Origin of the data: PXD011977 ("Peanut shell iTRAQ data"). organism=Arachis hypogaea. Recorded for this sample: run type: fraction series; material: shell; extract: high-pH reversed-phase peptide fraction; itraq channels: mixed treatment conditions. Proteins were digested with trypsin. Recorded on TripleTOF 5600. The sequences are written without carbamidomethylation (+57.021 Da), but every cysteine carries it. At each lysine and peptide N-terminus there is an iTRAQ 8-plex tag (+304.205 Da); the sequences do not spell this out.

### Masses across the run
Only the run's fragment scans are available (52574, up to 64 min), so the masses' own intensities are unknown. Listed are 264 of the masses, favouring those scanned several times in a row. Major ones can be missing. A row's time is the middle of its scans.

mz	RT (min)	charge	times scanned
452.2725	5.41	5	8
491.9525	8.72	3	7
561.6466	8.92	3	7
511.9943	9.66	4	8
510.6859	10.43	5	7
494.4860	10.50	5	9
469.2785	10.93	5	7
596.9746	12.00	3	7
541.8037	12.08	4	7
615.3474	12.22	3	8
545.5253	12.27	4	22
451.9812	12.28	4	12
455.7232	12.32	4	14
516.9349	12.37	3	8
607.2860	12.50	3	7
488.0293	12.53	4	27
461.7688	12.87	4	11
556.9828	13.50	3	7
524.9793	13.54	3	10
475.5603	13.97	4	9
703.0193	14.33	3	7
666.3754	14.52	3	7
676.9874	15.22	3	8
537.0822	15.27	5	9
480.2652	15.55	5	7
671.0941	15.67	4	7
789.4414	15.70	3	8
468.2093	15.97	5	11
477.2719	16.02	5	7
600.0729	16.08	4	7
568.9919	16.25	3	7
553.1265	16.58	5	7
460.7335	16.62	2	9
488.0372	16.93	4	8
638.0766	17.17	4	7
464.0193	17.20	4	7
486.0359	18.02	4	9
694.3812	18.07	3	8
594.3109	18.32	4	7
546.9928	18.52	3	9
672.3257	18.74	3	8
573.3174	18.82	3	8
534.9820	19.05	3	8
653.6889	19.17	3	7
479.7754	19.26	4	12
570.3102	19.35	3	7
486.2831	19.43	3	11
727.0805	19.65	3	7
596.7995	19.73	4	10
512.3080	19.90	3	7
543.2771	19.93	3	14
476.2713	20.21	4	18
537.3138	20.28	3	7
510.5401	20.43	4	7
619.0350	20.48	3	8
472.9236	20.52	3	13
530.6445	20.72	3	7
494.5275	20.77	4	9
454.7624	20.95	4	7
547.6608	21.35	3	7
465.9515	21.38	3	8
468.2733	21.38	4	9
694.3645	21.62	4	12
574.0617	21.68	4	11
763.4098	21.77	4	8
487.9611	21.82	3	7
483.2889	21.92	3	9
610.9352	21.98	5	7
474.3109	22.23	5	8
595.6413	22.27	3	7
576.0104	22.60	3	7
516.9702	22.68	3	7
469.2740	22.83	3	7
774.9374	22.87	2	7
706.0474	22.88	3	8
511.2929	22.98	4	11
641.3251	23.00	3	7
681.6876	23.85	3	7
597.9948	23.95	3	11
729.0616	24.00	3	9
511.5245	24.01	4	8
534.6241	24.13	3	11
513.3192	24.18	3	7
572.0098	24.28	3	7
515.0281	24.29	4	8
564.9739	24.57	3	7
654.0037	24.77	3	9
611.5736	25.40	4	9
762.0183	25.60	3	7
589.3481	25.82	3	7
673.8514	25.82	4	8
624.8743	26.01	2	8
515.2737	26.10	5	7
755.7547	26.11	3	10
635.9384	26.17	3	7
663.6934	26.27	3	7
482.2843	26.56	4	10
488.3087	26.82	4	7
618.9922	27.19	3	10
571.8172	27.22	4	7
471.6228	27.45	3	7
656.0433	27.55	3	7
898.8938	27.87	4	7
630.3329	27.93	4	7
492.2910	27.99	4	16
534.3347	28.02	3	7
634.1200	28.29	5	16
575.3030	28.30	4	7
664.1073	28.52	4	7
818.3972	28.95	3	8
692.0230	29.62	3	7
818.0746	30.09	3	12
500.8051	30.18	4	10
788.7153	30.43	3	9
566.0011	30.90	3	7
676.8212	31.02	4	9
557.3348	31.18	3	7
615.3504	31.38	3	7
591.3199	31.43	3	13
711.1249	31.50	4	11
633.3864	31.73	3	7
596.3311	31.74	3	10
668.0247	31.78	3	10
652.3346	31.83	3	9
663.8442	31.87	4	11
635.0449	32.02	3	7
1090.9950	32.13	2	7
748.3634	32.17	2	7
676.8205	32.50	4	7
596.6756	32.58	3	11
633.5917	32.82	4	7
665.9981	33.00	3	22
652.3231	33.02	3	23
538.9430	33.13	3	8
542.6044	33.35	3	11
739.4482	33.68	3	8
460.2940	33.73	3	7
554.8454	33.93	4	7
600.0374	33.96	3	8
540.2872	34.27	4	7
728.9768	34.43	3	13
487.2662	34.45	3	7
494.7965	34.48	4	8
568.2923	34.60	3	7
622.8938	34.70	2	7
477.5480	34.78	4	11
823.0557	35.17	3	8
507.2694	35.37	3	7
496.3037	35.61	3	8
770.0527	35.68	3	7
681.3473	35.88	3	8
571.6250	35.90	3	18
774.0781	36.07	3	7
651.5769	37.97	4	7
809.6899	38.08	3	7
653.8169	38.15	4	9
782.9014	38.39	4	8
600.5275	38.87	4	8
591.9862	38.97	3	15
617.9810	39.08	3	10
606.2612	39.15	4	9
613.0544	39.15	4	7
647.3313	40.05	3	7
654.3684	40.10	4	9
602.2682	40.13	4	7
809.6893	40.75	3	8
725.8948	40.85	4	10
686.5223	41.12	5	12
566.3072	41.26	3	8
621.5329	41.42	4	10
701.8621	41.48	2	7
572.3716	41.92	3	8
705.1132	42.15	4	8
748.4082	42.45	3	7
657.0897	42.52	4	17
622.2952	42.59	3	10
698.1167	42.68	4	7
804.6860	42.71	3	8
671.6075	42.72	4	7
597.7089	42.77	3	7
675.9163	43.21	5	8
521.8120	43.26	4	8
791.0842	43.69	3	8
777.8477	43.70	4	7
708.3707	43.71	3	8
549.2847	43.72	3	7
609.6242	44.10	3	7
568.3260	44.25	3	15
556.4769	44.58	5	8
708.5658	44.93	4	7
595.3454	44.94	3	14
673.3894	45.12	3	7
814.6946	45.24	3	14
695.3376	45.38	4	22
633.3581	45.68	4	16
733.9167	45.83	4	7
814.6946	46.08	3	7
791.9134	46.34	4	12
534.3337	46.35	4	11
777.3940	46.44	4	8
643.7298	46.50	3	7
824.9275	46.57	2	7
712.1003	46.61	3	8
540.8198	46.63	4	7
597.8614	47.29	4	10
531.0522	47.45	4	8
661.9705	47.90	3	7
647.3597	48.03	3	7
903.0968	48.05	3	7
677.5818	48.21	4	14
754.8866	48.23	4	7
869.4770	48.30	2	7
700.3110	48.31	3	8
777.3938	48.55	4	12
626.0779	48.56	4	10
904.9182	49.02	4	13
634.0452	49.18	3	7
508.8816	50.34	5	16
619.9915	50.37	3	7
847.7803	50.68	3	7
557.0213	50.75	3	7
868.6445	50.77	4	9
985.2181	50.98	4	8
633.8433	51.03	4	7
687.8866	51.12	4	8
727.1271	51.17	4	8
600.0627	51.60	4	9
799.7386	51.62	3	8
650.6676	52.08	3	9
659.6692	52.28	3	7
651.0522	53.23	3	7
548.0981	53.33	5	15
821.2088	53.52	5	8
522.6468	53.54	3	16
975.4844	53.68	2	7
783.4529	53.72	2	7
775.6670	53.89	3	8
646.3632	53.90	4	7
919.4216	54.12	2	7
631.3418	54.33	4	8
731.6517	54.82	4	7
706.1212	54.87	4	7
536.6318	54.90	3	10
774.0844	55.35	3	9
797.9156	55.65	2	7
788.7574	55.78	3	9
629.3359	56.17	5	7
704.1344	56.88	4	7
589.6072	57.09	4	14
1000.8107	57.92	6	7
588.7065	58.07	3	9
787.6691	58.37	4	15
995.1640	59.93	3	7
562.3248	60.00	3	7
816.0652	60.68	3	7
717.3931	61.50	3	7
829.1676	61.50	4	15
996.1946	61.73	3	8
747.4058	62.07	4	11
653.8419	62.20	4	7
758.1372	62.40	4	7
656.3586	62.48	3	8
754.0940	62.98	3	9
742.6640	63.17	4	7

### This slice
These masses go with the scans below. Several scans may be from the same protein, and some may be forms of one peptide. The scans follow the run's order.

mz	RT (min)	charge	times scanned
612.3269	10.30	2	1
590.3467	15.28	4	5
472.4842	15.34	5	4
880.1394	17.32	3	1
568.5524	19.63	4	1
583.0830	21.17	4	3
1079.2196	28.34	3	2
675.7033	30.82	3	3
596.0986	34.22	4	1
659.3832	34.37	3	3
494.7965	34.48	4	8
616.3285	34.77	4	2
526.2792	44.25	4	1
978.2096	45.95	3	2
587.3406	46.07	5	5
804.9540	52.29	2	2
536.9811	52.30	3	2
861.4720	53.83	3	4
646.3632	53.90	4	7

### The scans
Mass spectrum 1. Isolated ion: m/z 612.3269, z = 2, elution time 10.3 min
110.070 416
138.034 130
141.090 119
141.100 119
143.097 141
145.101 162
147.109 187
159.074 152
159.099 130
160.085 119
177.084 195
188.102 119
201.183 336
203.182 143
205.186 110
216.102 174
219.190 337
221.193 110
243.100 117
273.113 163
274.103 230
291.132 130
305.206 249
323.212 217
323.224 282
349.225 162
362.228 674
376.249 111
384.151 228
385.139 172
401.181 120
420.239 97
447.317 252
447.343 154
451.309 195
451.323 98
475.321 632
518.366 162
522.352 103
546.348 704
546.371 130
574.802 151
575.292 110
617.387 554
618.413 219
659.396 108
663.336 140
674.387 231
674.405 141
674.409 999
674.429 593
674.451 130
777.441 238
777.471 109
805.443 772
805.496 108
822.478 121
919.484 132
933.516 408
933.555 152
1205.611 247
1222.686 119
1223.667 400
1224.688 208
Fragment assignments: 159.074 -> y2-H2O, 177.084 -> y2, 273.113 -> y3-H2O, 274.103 -> y3-NH3, 291.132 -> y3, 362.228 -> b1, 401.181 -> y4-H2O, 447.317 -> a2, 475.321 -> b2, 518.366 -> a3, 546.348 -> b3, 617.387 -> b4, 674.409 -> b5, 805.443 -> b6, 933.516 -> b7
Peptide matches:
1) GIAAGMQNTG | 0.99
From: phosphoenolpyruvate carboxylase (Ahy_A07g037253, A0A445CI83)

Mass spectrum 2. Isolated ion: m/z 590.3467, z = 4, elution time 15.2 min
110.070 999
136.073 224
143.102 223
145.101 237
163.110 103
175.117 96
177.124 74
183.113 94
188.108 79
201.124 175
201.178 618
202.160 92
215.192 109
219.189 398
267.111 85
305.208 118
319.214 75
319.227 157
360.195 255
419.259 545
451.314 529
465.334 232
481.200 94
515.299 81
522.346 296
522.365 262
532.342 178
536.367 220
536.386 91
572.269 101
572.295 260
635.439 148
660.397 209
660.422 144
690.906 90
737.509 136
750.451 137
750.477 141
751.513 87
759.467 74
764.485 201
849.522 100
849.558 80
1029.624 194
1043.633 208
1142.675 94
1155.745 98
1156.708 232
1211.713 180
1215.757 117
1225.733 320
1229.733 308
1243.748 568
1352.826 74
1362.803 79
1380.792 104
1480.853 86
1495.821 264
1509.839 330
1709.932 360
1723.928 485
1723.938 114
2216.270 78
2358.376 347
Fragment assignments: 305.208 -> whole tag, 451.314 -> y1, 635.439 -> y3, 690.906 -> b8^2+, 737.509 -> b1, 764.485 -> y4, 1362.803 -> b8-H2O, 1380.792 -> b8, 1495.821 -> b9, 1723.938 -> b11, 2358.376 -> precursor
Peptide matches:
1) KGGPSTFPDVEAIK | 0.90
From: Golgin candidate 6 (Ahy_B05g074471, A0A444YYY1)

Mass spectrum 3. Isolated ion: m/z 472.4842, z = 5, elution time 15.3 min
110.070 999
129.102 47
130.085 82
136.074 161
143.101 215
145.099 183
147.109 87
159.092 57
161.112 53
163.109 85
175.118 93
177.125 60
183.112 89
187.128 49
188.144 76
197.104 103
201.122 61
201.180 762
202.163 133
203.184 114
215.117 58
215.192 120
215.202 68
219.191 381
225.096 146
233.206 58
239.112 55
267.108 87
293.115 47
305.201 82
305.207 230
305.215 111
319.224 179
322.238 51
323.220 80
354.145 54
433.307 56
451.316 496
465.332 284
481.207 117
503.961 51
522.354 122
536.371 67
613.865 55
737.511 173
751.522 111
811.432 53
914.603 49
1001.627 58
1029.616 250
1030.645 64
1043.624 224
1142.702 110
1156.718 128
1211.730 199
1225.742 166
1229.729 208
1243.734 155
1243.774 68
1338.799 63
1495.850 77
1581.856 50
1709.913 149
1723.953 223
The same neutral mass as scan 2, at another charge and at about the same time. The peaks in common include scan 2's b1, b9, b11 and y1.
Fragment assignments: 433.307 -> y1-H2O, 451.316 -> y1, 737.511 -> b1, 811.432 -> y13^2+, 1495.850 -> b9, 1723.953 -> b11
Peptide matches:
1) KGGPSTFPDVEAIK | 0.90
From: Golgin candidate 6 (Ahy_B05g074471, A0A444YYY1)

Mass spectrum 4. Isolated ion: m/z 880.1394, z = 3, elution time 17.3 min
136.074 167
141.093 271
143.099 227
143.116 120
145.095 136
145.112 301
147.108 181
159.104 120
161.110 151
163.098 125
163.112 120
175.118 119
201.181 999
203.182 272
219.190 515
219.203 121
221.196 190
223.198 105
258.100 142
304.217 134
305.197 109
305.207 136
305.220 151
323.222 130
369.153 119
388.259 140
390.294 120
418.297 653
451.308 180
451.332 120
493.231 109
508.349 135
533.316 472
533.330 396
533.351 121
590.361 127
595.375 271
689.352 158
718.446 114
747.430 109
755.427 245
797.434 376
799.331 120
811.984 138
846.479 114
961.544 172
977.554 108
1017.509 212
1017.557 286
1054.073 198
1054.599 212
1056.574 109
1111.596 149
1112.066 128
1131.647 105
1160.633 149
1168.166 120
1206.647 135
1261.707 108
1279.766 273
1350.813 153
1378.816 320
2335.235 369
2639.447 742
Fragment assignments: 136.074 -> imm(Y), 418.297 -> b1, 595.375 -> y3, 797.434 -> y5, 1017.509 -> y7, 1054.073 -> y14^2+
Peptide matches:
1) INGKQEVMIGYSDSGK | 0.90
From: phosphoenolpyruvate carboxylase (Ahy_A07g037253, A0A445CI83)

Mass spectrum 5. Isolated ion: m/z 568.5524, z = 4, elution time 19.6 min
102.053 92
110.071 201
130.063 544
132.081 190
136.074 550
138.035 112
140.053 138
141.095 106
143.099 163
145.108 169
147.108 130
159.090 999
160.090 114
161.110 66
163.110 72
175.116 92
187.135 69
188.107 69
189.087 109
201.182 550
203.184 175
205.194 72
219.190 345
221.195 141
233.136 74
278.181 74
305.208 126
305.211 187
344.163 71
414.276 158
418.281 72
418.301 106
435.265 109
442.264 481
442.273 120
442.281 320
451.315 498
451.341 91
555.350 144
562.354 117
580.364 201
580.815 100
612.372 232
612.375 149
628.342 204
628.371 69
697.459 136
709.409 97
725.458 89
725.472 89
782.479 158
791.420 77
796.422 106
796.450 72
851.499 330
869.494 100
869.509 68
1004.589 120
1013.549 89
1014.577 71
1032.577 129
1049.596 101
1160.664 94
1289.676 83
Fragment assignments: 102.053 -> imm(E), 110.071 -> imm(H), 136.074 -> imm(Y), 159.090 -> imm(W), 278.181 -> b2^2+, 305.211 -> whole tag, 414.276 -> a1, 435.265 -> b6^2+, 442.273 -> b1, 451.315 -> y1, 555.350 -> b2, 562.354 -> y2-H2O, 580.364 -> y2, 580.815 -> b8^2+, 612.375 -> b3, 697.459 -> a4, 709.409 -> y3, 725.458 -> b4, 782.479 -> b5, 796.422 -> y4, 851.499 -> b6-H2O, 869.509 -> b6, 1014.577 -> b7-H2O, 1032.577 -> b7, 1289.676 -> b9
Peptide matches:
1) HLGIGSYQEWSEEK | 0.99
From: phosphoenolpyruvate carboxylase (Ahy_A07g037253, A0A445CI83)

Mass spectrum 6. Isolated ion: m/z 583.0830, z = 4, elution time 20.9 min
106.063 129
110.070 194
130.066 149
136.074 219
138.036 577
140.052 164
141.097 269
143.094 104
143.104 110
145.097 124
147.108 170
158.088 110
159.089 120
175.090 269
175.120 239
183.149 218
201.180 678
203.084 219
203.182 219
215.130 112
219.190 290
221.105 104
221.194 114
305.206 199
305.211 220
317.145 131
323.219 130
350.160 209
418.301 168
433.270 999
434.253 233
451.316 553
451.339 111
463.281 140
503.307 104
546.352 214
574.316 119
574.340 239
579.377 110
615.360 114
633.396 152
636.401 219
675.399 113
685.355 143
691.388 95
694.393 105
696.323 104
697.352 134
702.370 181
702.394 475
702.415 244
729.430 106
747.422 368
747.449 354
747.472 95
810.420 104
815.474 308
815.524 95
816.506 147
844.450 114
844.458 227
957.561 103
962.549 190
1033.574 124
Fragment assignments: 110.070 -> imm(H), 305.211 -> whole tag, 433.270 -> b2, 451.316 -> y1, 546.352 -> b3, 675.399 -> b4
Peptide matches:
1) GALETLVSALTPINHGK | 0.50
2) something unlisted | 0.50
From: Golgin candidate 6 (Ahy_B05g074471, A0A444YYY1), if the peptide is right

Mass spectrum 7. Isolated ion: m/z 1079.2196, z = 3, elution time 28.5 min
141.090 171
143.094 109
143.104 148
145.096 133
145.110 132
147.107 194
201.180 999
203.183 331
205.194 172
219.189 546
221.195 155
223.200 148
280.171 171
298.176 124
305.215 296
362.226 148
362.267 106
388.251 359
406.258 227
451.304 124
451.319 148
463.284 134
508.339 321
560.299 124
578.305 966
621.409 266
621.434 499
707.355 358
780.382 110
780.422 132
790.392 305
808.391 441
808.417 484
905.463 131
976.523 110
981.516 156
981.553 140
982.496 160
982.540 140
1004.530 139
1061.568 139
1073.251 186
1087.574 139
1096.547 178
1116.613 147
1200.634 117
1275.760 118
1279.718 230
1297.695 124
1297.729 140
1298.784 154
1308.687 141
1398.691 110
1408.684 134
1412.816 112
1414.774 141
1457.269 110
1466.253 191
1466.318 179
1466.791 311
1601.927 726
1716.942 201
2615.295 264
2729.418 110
Fragment assignments: 298.176 -> int. TPV, 305.215 -> whole tag, 406.258 -> b1, 451.319 -> y1, 463.284 -> b2, 508.339 -> y2, 560.299 -> b3-H2O, 578.305 -> b3, 621.434 -> y3, 707.355 -> b4, 790.392 -> b5-H2O, 808.391 -> b5, 905.463 -> b6, 976.523 -> a7, 1004.530 -> b7, 1073.251 -> precursor-H2O^3+, 1087.574 -> b8-H2O, 1116.613 -> y19^2+, 1200.634 -> b9-H2O, 1414.774 -> y11-NH3, 1601.927 -> y13, 1716.942 -> y14, 2615.295 -> b23
Peptide matches:
1) TGDETPVTISVDDGIRPNASVADLGK | 0.90
From: acetyl-CoA C-acyltransferase (PKT, A0A0R4UXQ1)

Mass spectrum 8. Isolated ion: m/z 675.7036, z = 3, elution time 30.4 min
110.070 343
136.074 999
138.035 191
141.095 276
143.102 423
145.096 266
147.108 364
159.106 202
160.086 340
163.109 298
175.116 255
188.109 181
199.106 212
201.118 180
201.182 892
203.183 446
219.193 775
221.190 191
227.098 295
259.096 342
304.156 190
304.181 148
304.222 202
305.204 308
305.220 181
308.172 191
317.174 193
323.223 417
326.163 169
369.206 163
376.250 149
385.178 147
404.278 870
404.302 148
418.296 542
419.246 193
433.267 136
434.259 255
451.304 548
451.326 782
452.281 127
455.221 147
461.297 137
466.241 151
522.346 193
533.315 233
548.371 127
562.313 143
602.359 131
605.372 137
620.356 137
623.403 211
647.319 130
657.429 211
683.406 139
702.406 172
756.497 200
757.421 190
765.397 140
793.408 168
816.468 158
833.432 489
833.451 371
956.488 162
Fragment assignments: 369.206 -> y4-NH3^2+, 418.296 -> b1, 451.326 -> y1, 522.346 -> y2, 533.315 -> b2, 623.403 -> y3, 833.432 -> b5
Peptide matches:
1) LN[Deamidated]GQDPLEVMTAK | 0.45
2) something unlisted | 0.55
From: C2H2-type domain-containing protein (Ahy_B08g090203, A0A444XZR6), if the peptide is right

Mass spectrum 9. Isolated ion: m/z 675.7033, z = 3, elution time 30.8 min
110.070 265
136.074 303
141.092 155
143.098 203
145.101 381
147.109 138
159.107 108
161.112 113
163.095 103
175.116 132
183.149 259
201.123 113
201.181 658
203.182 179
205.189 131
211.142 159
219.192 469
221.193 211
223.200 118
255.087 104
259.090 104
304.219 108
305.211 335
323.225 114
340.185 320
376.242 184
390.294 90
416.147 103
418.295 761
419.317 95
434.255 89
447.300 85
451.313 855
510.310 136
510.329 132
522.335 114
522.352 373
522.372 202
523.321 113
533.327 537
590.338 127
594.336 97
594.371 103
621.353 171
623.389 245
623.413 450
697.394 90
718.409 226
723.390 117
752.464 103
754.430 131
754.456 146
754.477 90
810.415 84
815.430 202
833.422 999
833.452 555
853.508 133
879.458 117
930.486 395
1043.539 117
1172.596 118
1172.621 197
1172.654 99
Fragment assignments: 305.211 -> whole tag, 340.185 -> int. PLE, 390.294 -> a1, 418.295 -> b1, 451.313 -> y1, 522.352 -> y2, 533.327 -> b2, 590.338 -> b3, 623.413 -> y3, 718.409 -> b4, 754.456 -> y4, 815.430 -> b5-H2O, 833.422 -> b5, 853.508 -> y5, 930.486 -> b6, 1172.621 -> b8
Peptide matches:
1) LN[Deamidated]GQDPLEVMTAK | 0.99
From: C2H2-type domain-containing protein (Ahy_B08g090203, A0A444XZR6)

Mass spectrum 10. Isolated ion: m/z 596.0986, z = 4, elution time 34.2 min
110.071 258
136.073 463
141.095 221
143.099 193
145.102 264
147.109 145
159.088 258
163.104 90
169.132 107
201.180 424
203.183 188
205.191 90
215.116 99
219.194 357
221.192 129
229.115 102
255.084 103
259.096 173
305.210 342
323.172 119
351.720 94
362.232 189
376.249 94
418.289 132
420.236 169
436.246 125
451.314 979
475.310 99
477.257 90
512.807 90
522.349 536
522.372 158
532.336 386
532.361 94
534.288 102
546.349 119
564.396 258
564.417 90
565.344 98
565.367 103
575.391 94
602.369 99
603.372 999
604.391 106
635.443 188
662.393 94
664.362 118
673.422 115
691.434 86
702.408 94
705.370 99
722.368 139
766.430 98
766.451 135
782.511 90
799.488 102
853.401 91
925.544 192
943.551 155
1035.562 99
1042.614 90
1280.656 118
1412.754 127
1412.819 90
Fragment assignments: 305.210 -> whole tag, 362.232 -> b1, 451.314 -> y1, 475.310 -> b2, 522.349 -> y2, 532.336 -> b3, 603.372 -> b4, 635.443 -> y3, 782.511 -> y4, 799.488 -> b6, 925.544 -> y16^2+, 943.551 -> b8, 1042.614 -> b9
Peptide matches:
1) GLGAPVGSVIVGSNSFIAK | 0.99
From: low-specificity L-threonine aldolase (Ahy_A06g027566, A0A445CP33)

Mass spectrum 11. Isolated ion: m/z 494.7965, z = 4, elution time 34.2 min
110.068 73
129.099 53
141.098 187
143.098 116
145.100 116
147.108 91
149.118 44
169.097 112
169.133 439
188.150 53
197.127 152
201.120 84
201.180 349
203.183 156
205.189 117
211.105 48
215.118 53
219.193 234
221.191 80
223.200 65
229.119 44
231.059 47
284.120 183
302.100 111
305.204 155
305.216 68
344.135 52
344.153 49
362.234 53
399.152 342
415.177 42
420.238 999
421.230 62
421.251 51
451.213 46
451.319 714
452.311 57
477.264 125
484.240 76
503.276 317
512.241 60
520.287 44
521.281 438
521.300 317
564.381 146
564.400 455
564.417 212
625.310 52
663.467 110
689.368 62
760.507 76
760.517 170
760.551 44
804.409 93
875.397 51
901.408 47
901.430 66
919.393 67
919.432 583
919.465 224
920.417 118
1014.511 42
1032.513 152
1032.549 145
Fragment assignments: 169.097 -> int. PA, 169.133 -> int. PV-CO, 197.127 -> int. PV, 229.119 -> int. DL, 231.059 -> int. DD, 399.152 -> int. PADD, 415.177 -> int. ADDL, 420.238 -> b1, 451.319 -> y1, 503.276 -> b2-H2O, 521.281 -> b2, 564.400 -> y2, 663.467 -> y3, 689.368 -> b4, 760.517 -> y4, 804.409 -> b5, 901.430 -> b6-H2O, 919.432 -> b6, 1014.511 -> b7-H2O, 1032.513 -> b7
Peptide matches:
1) DTPADDLLAPVLK | 0.99
From: acetyl-CoA C-acyltransferase (PKT, A0A0R4UXQ1)

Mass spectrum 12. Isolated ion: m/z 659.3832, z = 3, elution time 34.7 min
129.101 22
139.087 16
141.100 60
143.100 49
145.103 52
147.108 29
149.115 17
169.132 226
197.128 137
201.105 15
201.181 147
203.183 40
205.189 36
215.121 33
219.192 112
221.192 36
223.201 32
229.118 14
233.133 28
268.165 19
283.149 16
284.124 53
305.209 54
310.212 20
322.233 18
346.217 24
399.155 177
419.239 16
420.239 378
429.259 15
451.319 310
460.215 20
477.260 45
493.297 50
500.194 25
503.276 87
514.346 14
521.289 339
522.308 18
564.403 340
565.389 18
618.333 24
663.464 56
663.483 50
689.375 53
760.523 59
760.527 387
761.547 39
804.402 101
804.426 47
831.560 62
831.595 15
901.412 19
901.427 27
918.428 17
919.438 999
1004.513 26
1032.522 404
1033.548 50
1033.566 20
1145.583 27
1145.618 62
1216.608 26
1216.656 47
The same neutral mass as scan 11, at another charge and at about the same time. Shared peaks include scan 11's b4, b5, b6, b7, y1, y2, y3 and y4.
Fragment assignments: 169.132 -> int. PV-CO, 197.128 -> int. PV, 229.118 -> int. DL, 268.165 -> int. APV, 284.124 -> int. PAD, 310.212 -> int. PVL, 420.239 -> b1, 451.319 -> y1, 493.297 -> a2, 503.276 -> b2-H2O, 521.289 -> b2, 564.403 -> y2, 618.333 -> b3, 663.464 -> y3, 689.375 -> b4, 760.523 -> y4, 804.402 -> b5, 831.560 -> y5, 901.427 -> b6-H2O, 919.438 -> b6, 1004.513 -> a7, 1032.522 -> b7, 1145.583 -> b8, 1216.656 -> b9
Peptide matches:
1) DTPADDLLAPVLK | 0.99
From: acetyl-CoA C-acyltransferase (PKT, A0A0R4UXQ1)

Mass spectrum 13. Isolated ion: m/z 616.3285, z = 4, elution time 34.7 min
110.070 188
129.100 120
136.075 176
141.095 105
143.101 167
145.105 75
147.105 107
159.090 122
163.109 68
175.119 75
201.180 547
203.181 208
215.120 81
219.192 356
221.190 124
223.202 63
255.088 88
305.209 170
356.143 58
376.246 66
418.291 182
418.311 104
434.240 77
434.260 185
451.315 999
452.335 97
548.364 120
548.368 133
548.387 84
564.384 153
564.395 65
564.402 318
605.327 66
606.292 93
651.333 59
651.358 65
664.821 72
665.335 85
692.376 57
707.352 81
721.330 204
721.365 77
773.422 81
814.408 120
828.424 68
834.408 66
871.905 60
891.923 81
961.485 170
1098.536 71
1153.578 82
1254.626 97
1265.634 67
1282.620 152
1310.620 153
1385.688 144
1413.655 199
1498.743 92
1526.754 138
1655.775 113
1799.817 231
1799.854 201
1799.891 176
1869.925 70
Fragment assignments: 110.070 -> imm(H), 136.075 -> imm(Y), 159.090 -> imm(W), 376.246 -> b1, 451.315 -> y1, 548.368 -> y2, 651.333 -> b4, 664.821 -> b9^2+, 721.365 -> b10^2+, 814.408 -> b5, 961.485 -> b6, 1098.536 -> b7, 1310.620 -> b9-H2O
Peptide matches:
1) AGMSYFHETIWMGVPK | 0.99
From: phosphoenolpyruvate carboxylase (Ahy_A07g037253, A0A445CI83)

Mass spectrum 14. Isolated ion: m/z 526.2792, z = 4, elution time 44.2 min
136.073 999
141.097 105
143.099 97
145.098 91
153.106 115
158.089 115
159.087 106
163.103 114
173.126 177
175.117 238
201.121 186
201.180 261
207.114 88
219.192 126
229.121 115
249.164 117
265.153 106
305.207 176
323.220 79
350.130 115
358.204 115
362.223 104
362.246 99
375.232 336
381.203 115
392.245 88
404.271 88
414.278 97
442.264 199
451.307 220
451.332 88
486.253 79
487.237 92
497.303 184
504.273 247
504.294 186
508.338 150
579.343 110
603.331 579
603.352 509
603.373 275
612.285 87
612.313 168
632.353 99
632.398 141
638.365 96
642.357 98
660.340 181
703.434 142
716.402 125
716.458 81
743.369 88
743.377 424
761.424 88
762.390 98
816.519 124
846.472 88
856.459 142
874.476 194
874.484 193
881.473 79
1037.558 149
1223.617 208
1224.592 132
Fragment assignments: 136.073 -> imm(Y), 158.089 -> y1-NH3, 173.126 -> int. SL-CO, 175.117 -> y1, 201.121 -> int. SL, 265.153 -> b2^2+, 358.204 -> y3-NH3, 375.232 -> y3, 381.203 -> b4^2+, 414.278 -> a1, 442.264 -> b1, 504.273 -> y4, 603.352 -> y5, 612.313 -> b8^2+, 632.353 -> a3, 660.340 -> b3, 743.377 -> b4-H2O, 856.459 -> b5-H2O, 874.476 -> b5, 1037.558 -> b6, 1223.617 -> b8
Peptide matches:
1) HSMTLYADYIVESLR | 0.99
From: inorganic diphosphatase (Ahy_B06g082007, A0A444YMT7)

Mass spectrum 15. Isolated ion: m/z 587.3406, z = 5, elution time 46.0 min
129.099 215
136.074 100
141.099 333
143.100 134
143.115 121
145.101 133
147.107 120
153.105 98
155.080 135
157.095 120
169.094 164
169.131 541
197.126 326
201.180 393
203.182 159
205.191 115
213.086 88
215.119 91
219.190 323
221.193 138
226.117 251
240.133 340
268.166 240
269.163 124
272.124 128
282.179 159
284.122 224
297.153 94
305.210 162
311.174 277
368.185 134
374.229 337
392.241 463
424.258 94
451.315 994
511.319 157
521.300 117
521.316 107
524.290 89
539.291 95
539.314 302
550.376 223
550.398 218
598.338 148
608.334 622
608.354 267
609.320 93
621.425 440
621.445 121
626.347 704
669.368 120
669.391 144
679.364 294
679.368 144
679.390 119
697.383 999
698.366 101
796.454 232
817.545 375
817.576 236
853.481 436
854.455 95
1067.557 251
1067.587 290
Fragment assignments: 155.080 -> int. GP, 213.086 -> int. DP, 226.117 -> int. GPA, 240.133 -> int. PAA, 268.166 -> int. PVA, 272.124 -> int. GVD, 282.179 -> int. PAI, 284.122 -> int. DPA, 311.174 -> int. GVGP, 392.241 -> b1, 424.258 -> int. PAAAI, 451.315 -> y1, 511.319 -> a2, 521.300 -> b2-H2O, 539.314 -> b2, 550.376 -> y2, 598.338 -> a3, 608.334 -> b3-H2O, 621.425 -> y3, 626.347 -> b3, 669.391 -> a4, 679.368 -> b4-H2O, 697.383 -> b4, 796.454 -> b5, 817.545 -> y5, 853.481 -> b6, 1067.557 -> b8
Peptide matches:
1) SFSAVGVDPAIMGVGPAAAIPVAVK | 0.90
From: acetyl-CoA C-acyltransferase (PKT, A0A0R4UXQ1)

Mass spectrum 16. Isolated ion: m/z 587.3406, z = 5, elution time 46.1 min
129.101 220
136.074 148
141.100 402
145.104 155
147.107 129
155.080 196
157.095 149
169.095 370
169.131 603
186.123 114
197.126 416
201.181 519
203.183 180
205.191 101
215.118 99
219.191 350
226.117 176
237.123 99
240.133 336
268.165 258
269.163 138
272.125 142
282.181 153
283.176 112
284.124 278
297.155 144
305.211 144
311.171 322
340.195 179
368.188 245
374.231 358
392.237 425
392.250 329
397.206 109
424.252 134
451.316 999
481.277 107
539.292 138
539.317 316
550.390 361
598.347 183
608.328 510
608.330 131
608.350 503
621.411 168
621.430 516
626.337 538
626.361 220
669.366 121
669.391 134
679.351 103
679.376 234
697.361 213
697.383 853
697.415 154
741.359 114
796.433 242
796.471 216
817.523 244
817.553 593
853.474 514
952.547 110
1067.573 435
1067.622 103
Same precursor as scan 15 and at about the same time. Recurring here: that scan's b4, b5, b6, b8, y1, y2, y3 and y5.
Fragment assignments: 240.133 -> int. PAA, 268.165 -> int. PVA, 272.125 -> int. GVD, 282.181 -> int. PAI, 284.124 -> int. DPA, 297.155 -> int. GPAA, 311.171 -> int. GVGP, 392.250 -> b1, 451.316 -> y1, 539.317 -> b2, 550.390 -> y2, 598.347 -> a3, 608.330 -> b3-H2O, 621.430 -> y3, 626.337 -> b3, 669.391 -> a4, 679.376 -> b4-H2O, 697.383 -> b4, 796.471 -> b5, 817.553 -> y5, 853.474 -> b6, 952.547 -> b7, 1067.573 -> b8
Peptide matches:
1) SFSAVGVDPAIMGVGPAAAIPVAVK | 0.90
From: acetyl-CoA C-acyltransferase (PKT, A0A0R4UXQ1)

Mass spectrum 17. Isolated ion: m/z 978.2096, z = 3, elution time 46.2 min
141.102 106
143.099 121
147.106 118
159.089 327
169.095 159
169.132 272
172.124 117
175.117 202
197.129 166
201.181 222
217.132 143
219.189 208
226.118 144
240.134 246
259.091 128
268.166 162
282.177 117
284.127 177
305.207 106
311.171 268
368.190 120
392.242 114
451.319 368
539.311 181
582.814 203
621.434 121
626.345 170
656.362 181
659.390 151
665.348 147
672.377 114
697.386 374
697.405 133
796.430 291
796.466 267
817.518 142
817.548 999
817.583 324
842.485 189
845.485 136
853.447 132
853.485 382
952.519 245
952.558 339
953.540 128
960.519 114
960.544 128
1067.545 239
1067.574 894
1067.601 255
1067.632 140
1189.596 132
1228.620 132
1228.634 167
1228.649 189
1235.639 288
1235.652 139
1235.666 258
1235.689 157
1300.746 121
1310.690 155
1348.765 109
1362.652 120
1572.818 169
The same neutral mass as scan 15, at another charge and at about the same time. Shared peaks include that scan's b3, b4, b5, b6, b8, y1, y3 and y5.
Fragment assignments: 226.118 -> int. GPA, 240.134 -> int. PAA, 268.166 -> int. PVA, 284.127 -> int. DPA, 311.171 -> int. GVGP, 392.242 -> b1, 451.319 -> y1, 539.311 -> b2, 621.434 -> y3, 626.345 -> b3, 697.386 -> b4, 796.466 -> b5, 817.548 -> y5, 853.485 -> b6, 952.558 -> b7, 1067.574 -> b8, 1235.652 -> b10, 1348.765 -> b11
Peptide matches:
1) SFSAVGVDPAIMGVGPAAAIPVAVK | 0.99
From: acetyl-CoA C-acyltransferase (PKT, A0A0R4UXQ1)

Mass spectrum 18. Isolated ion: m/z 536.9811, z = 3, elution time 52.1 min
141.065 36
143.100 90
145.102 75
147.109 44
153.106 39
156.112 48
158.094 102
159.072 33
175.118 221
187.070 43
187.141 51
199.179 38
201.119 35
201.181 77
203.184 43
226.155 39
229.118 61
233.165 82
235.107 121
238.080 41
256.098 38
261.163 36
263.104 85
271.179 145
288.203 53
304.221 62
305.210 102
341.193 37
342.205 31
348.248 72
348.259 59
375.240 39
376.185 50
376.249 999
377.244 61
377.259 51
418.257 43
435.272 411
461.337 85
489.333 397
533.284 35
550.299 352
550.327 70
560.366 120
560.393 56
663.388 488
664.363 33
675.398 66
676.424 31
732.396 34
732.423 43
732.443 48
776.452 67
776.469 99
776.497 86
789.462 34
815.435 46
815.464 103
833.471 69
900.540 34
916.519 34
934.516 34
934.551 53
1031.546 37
Fragment assignments: 158.094 -> y1-NH3, 175.118 -> y1, 187.070 -> int. AD, 229.118 -> int. LD, 235.107 -> int. DF-CO, 263.104 -> int. DF, 271.179 -> y2-NH3, 288.203 -> y2, 342.205 -> int. LLD, 348.259 -> a1, 376.185 -> int. LDF, 376.249 -> b1, 435.272 -> y3, 461.337 -> a2, 489.333 -> b2, 550.299 -> y4, 560.366 -> b3, 663.388 -> y5, 675.398 -> b4, 732.423 -> b5, 776.469 -> y6, 815.464 -> b6-H2O, 833.471 -> b6, 916.519 -> y8-H2O, 934.551 -> y8, 1031.546 -> y9-H2O
Peptide matches:
1) AIADGTLLDFLR | 0.99
From: phosphoenolpyruvate carboxylase (Ahy_A07g037253, A0A445CI83)

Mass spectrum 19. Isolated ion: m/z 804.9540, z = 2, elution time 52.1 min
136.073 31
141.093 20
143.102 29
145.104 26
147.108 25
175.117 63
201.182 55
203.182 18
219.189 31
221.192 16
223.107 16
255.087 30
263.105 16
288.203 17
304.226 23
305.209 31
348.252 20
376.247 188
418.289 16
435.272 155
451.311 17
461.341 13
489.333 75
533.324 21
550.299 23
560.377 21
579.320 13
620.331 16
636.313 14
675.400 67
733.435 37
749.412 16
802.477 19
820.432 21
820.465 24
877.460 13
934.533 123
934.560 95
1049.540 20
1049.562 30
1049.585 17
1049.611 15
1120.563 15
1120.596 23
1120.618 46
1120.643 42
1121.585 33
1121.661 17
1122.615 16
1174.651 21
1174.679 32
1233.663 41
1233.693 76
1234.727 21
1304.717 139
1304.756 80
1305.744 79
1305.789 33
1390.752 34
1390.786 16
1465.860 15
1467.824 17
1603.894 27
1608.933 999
The same neutral mass as scan 18, in a different charge state and at about the same time. The peaks in common include scan 18's b2, b3, b4, y1, y2, y3, y4 and y8.
Fragment assignments: 175.117 -> y1, 288.203 -> y2, 348.252 -> a1, 376.247 -> b1, 435.272 -> y3, 461.341 -> a2, 489.333 -> b2, 550.299 -> y4, 560.377 -> b3, 675.400 -> b4, 934.533 -> y8, 1049.562 -> y9, 1120.596 -> y10, 1174.651 -> b9, 1233.693 -> y11, 1608.933 -> precursor
Peptide matches:
1) AIADGTLLDFLR | 0.99
From: phosphoenolpyruvate carboxylase (Ahy_A07g037253, A0A445CI83)

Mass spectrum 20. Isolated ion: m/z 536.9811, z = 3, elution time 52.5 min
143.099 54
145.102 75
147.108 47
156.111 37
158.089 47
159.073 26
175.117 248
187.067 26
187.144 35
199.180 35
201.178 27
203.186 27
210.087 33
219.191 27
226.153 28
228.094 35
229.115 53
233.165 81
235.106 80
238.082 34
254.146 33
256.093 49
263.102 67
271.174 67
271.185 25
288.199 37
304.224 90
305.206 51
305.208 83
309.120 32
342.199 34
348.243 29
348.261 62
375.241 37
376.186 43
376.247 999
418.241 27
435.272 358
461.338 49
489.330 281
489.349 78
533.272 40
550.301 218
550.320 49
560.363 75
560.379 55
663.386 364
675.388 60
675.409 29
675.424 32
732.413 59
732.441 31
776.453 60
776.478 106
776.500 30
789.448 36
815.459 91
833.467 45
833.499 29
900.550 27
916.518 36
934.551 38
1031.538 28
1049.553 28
The same precursor as scan 18 and at about the same time. The peaks in common include scan 18's b6, y1, y2, y3, y4, y5, y6 and y8.
Fragment assignments: 158.089 -> y1-NH3, 175.117 -> y1, 229.115 -> int. LD, 235.106 -> int. DF-CO, 263.102 -> int. DF, 271.174 -> y2-NH3, 288.199 -> y2, 305.208 -> whole tag, 342.199 -> int. LLD, 348.261 -> a1, 376.186 -> int. LDF, 376.247 -> b1, 418.241 -> y3-NH3, 435.272 -> y3, 461.338 -> a2, 489.330 -> b2, 533.272 -> y4-NH3, 550.301 -> y4, 560.363 -> b3, 663.386 -> y5, 675.388 -> b4, 732.413 -> b5, 776.478 -> y6, 815.459 -> b6-H2O, 833.467 -> b6, 916.518 -> y8-H2O, 934.551 -> y8, 1031.538 -> y9-H2O, 1049.553 -> y9
Peptide matches:
1) AIADGTLLDFLR | 0.99
From: phosphoenolpyruvate carboxylase (Ahy_A07g037253, A0A445CI83)

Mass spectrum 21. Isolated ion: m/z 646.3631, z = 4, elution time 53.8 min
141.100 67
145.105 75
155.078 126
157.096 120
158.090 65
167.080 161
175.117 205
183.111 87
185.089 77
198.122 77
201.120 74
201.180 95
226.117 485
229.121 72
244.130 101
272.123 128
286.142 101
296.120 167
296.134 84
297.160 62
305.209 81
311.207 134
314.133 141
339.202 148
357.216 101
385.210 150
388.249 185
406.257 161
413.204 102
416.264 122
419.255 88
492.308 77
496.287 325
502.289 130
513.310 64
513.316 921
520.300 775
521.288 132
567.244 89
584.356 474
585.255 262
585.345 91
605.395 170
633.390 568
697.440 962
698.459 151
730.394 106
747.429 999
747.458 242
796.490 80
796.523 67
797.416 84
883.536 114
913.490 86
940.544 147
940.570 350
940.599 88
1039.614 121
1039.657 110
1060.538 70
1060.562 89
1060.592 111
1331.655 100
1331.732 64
Fragment assignments: 157.096 -> int. VG, 158.090 -> y1-NH3, 175.117 -> y1, 226.117 -> int. APG, 229.121 -> int. EV, 244.130 -> int. VGS, 272.123 -> int. VGD, 286.142 -> int. EVG, 314.133 -> int. PSE, 339.202 -> int. LAPG, 357.216 -> int. GSVL, 385.210 -> int. VGDI, 406.257 -> b1, 413.204 -> int. PSEV, 416.264 -> y4, 492.308 -> a2, 496.287 -> y5-NH3, 502.289 -> b2-H2O, 513.316 -> y5, 520.300 -> b2, 584.356 -> y6, 585.255 -> int. PSEVGD, 605.395 -> a3, 633.390 -> b3, 697.440 -> y7, 730.394 -> b4-NH3, 747.429 -> b4, 796.490 -> y8, 883.536 -> y9, 913.490 -> b6-H2O, 940.570 -> y10, 1039.614 -> y11, 1060.562 -> b7, 1331.655 -> b10
Peptide matches:
1) TNLNPSEVGDIVVGSVLAPGALR | 0.99
From: acetyl-CoA C-acyltransferase (PKT, A0A0R4UXQ1)

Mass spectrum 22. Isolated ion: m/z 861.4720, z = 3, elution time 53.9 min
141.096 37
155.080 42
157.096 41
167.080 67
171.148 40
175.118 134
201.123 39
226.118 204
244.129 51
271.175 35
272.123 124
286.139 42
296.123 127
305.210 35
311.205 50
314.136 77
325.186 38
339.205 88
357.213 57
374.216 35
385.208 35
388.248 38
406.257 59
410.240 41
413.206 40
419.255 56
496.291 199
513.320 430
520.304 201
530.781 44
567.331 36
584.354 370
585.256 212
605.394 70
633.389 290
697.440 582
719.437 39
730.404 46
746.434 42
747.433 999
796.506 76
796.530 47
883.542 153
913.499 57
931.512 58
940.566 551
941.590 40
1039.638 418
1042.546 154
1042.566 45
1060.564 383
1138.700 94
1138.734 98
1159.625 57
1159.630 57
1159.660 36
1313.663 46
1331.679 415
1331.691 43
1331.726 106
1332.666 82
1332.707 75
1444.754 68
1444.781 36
Same neutral mass as scan 21, at another charge and at about the same time. The peaks in common include that scan's y1, y5, y6, y7, y8, y9, y10 and y11.
Fragment assignments: 175.118 -> y1, 226.118 -> int. APG, 244.129 -> int. VGS, 271.175 -> y2-NH3, 272.123 -> int. VGD, 286.139 -> int. EVG, 296.123 -> int. PSE-H2O, 314.136 -> int. PSE, 325.186 -> int. LNP, 339.205 -> int. LAPG, 357.213 -> int. GSVL, 385.208 -> int. VGDI, 406.257 -> b1, 413.206 -> int. PSEV, 496.291 -> y5-NH3, 513.320 -> y5, 520.304 -> b2, 567.331 -> y6-NH3, 584.354 -> y6, 585.256 -> int. PSEVGD, 605.394 -> a3, 633.389 -> b3, 697.440 -> y7, 719.437 -> a4, 730.404 -> b4-NH3, 747.433 -> b4, 796.506 -> y8, 883.542 -> y9, 913.499 -> b6-H2O, 931.512 -> b6, 940.566 -> y10, 1039.638 -> y11, 1042.546 -> b7-H2O, 1060.564 -> b7, 1138.700 -> y12, 1159.625 -> b8, 1313.663 -> b10-H2O, 1331.679 -> b10, 1444.754 -> b11
Peptide matches:
1) TNLNPSEVGDIVVGSVLAPGALR | 0.99
From: acetyl-CoA C-acyltransferase (PKT, A0A0R4UXQ1)

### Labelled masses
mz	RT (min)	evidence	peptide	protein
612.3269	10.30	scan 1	GIAAGMQNTG	phosphoenolpyruvate carboxylase (A0A445CI83)
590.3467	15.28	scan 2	KGGPSTFPDVEAIK	Golgin candidate 6 (A0A444YYY1)
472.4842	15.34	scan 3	KGGPSTFPDVEAIK	Golgin candidate 6 (A0A444YYY1)
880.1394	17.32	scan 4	INGKQEVMIGYSDSGK	phosphoenolpyruvate carboxylase (A0A445CI83)
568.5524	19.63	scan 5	HLGIGSYQEWSEEK	phosphoenolpyruvate carboxylase (A0A445CI83)
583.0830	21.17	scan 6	GALETLVSALTPINHGK (only a guess)	Golgin candidate 6 (A0A444YYY1), if the peptide is right
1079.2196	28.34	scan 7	TGDETPVTISVDDGIRPNASVADLGK	PKT
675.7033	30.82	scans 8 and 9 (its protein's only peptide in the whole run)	LN[Deamidated]GQDPLEVMTAK	C2H2-type domain-containing protein (A0A444XZR6) (rests on one peptide)
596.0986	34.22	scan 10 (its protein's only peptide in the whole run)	GLGAPVGSVIVGSNSFIAK	low-specificity L-threonine aldolase (A0A445CP33) (rests on one peptide)
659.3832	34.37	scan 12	DTPADDLLAPVLK	PKT
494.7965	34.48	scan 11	DTPADDLLAPVLK	PKT
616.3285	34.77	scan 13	AGMSYFHETIWMGVPK	phosphoenolpyruvate carboxylase (A0A445CI83)
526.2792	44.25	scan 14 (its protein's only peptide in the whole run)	HSMTLYADYIVESLR	inorganic diphosphatase (A0A444YMT7) (rests on one peptide)
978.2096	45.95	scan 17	SFSAVGVDPAIMGVGPAAAIPVAVK	PKT
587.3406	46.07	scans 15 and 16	SFSAVGVDPAIMGVGPAAAIPVAVK	PKT
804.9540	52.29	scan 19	AIADGTLLDFLR	phosphoenolpyruvate carboxylase (A0A445CI83)
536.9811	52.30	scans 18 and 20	AIADGTLLDFLR	phosphoenolpyruvate carboxylase (A0A445CI83)
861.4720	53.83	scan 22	TNLNPSEVGDIVVGSVLAPGALR	PKT
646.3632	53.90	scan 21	TNLNPSEVGDIVVGSVLAPGALR	PKT

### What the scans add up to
- Scans 1, 4, 5, 13, 18, 19 and 20: 5 peptides of phosphoenolpyruvate carboxylase (Ahy_A07g037253, A0A445CI83). These scans cover residues 261-276, 449-460, 491-504, 610-625 and 983-992 of its 992 residues.
- Scans 7, 11, 12, 15, 16, 17, 21 and 22: 4 peptides of acetyl-CoA C-acyltransferase (PKT, A0A0R4UXQ1). These scans cover residues 73-85, 91-113, 251-276 and 323-347 of its 463 residues.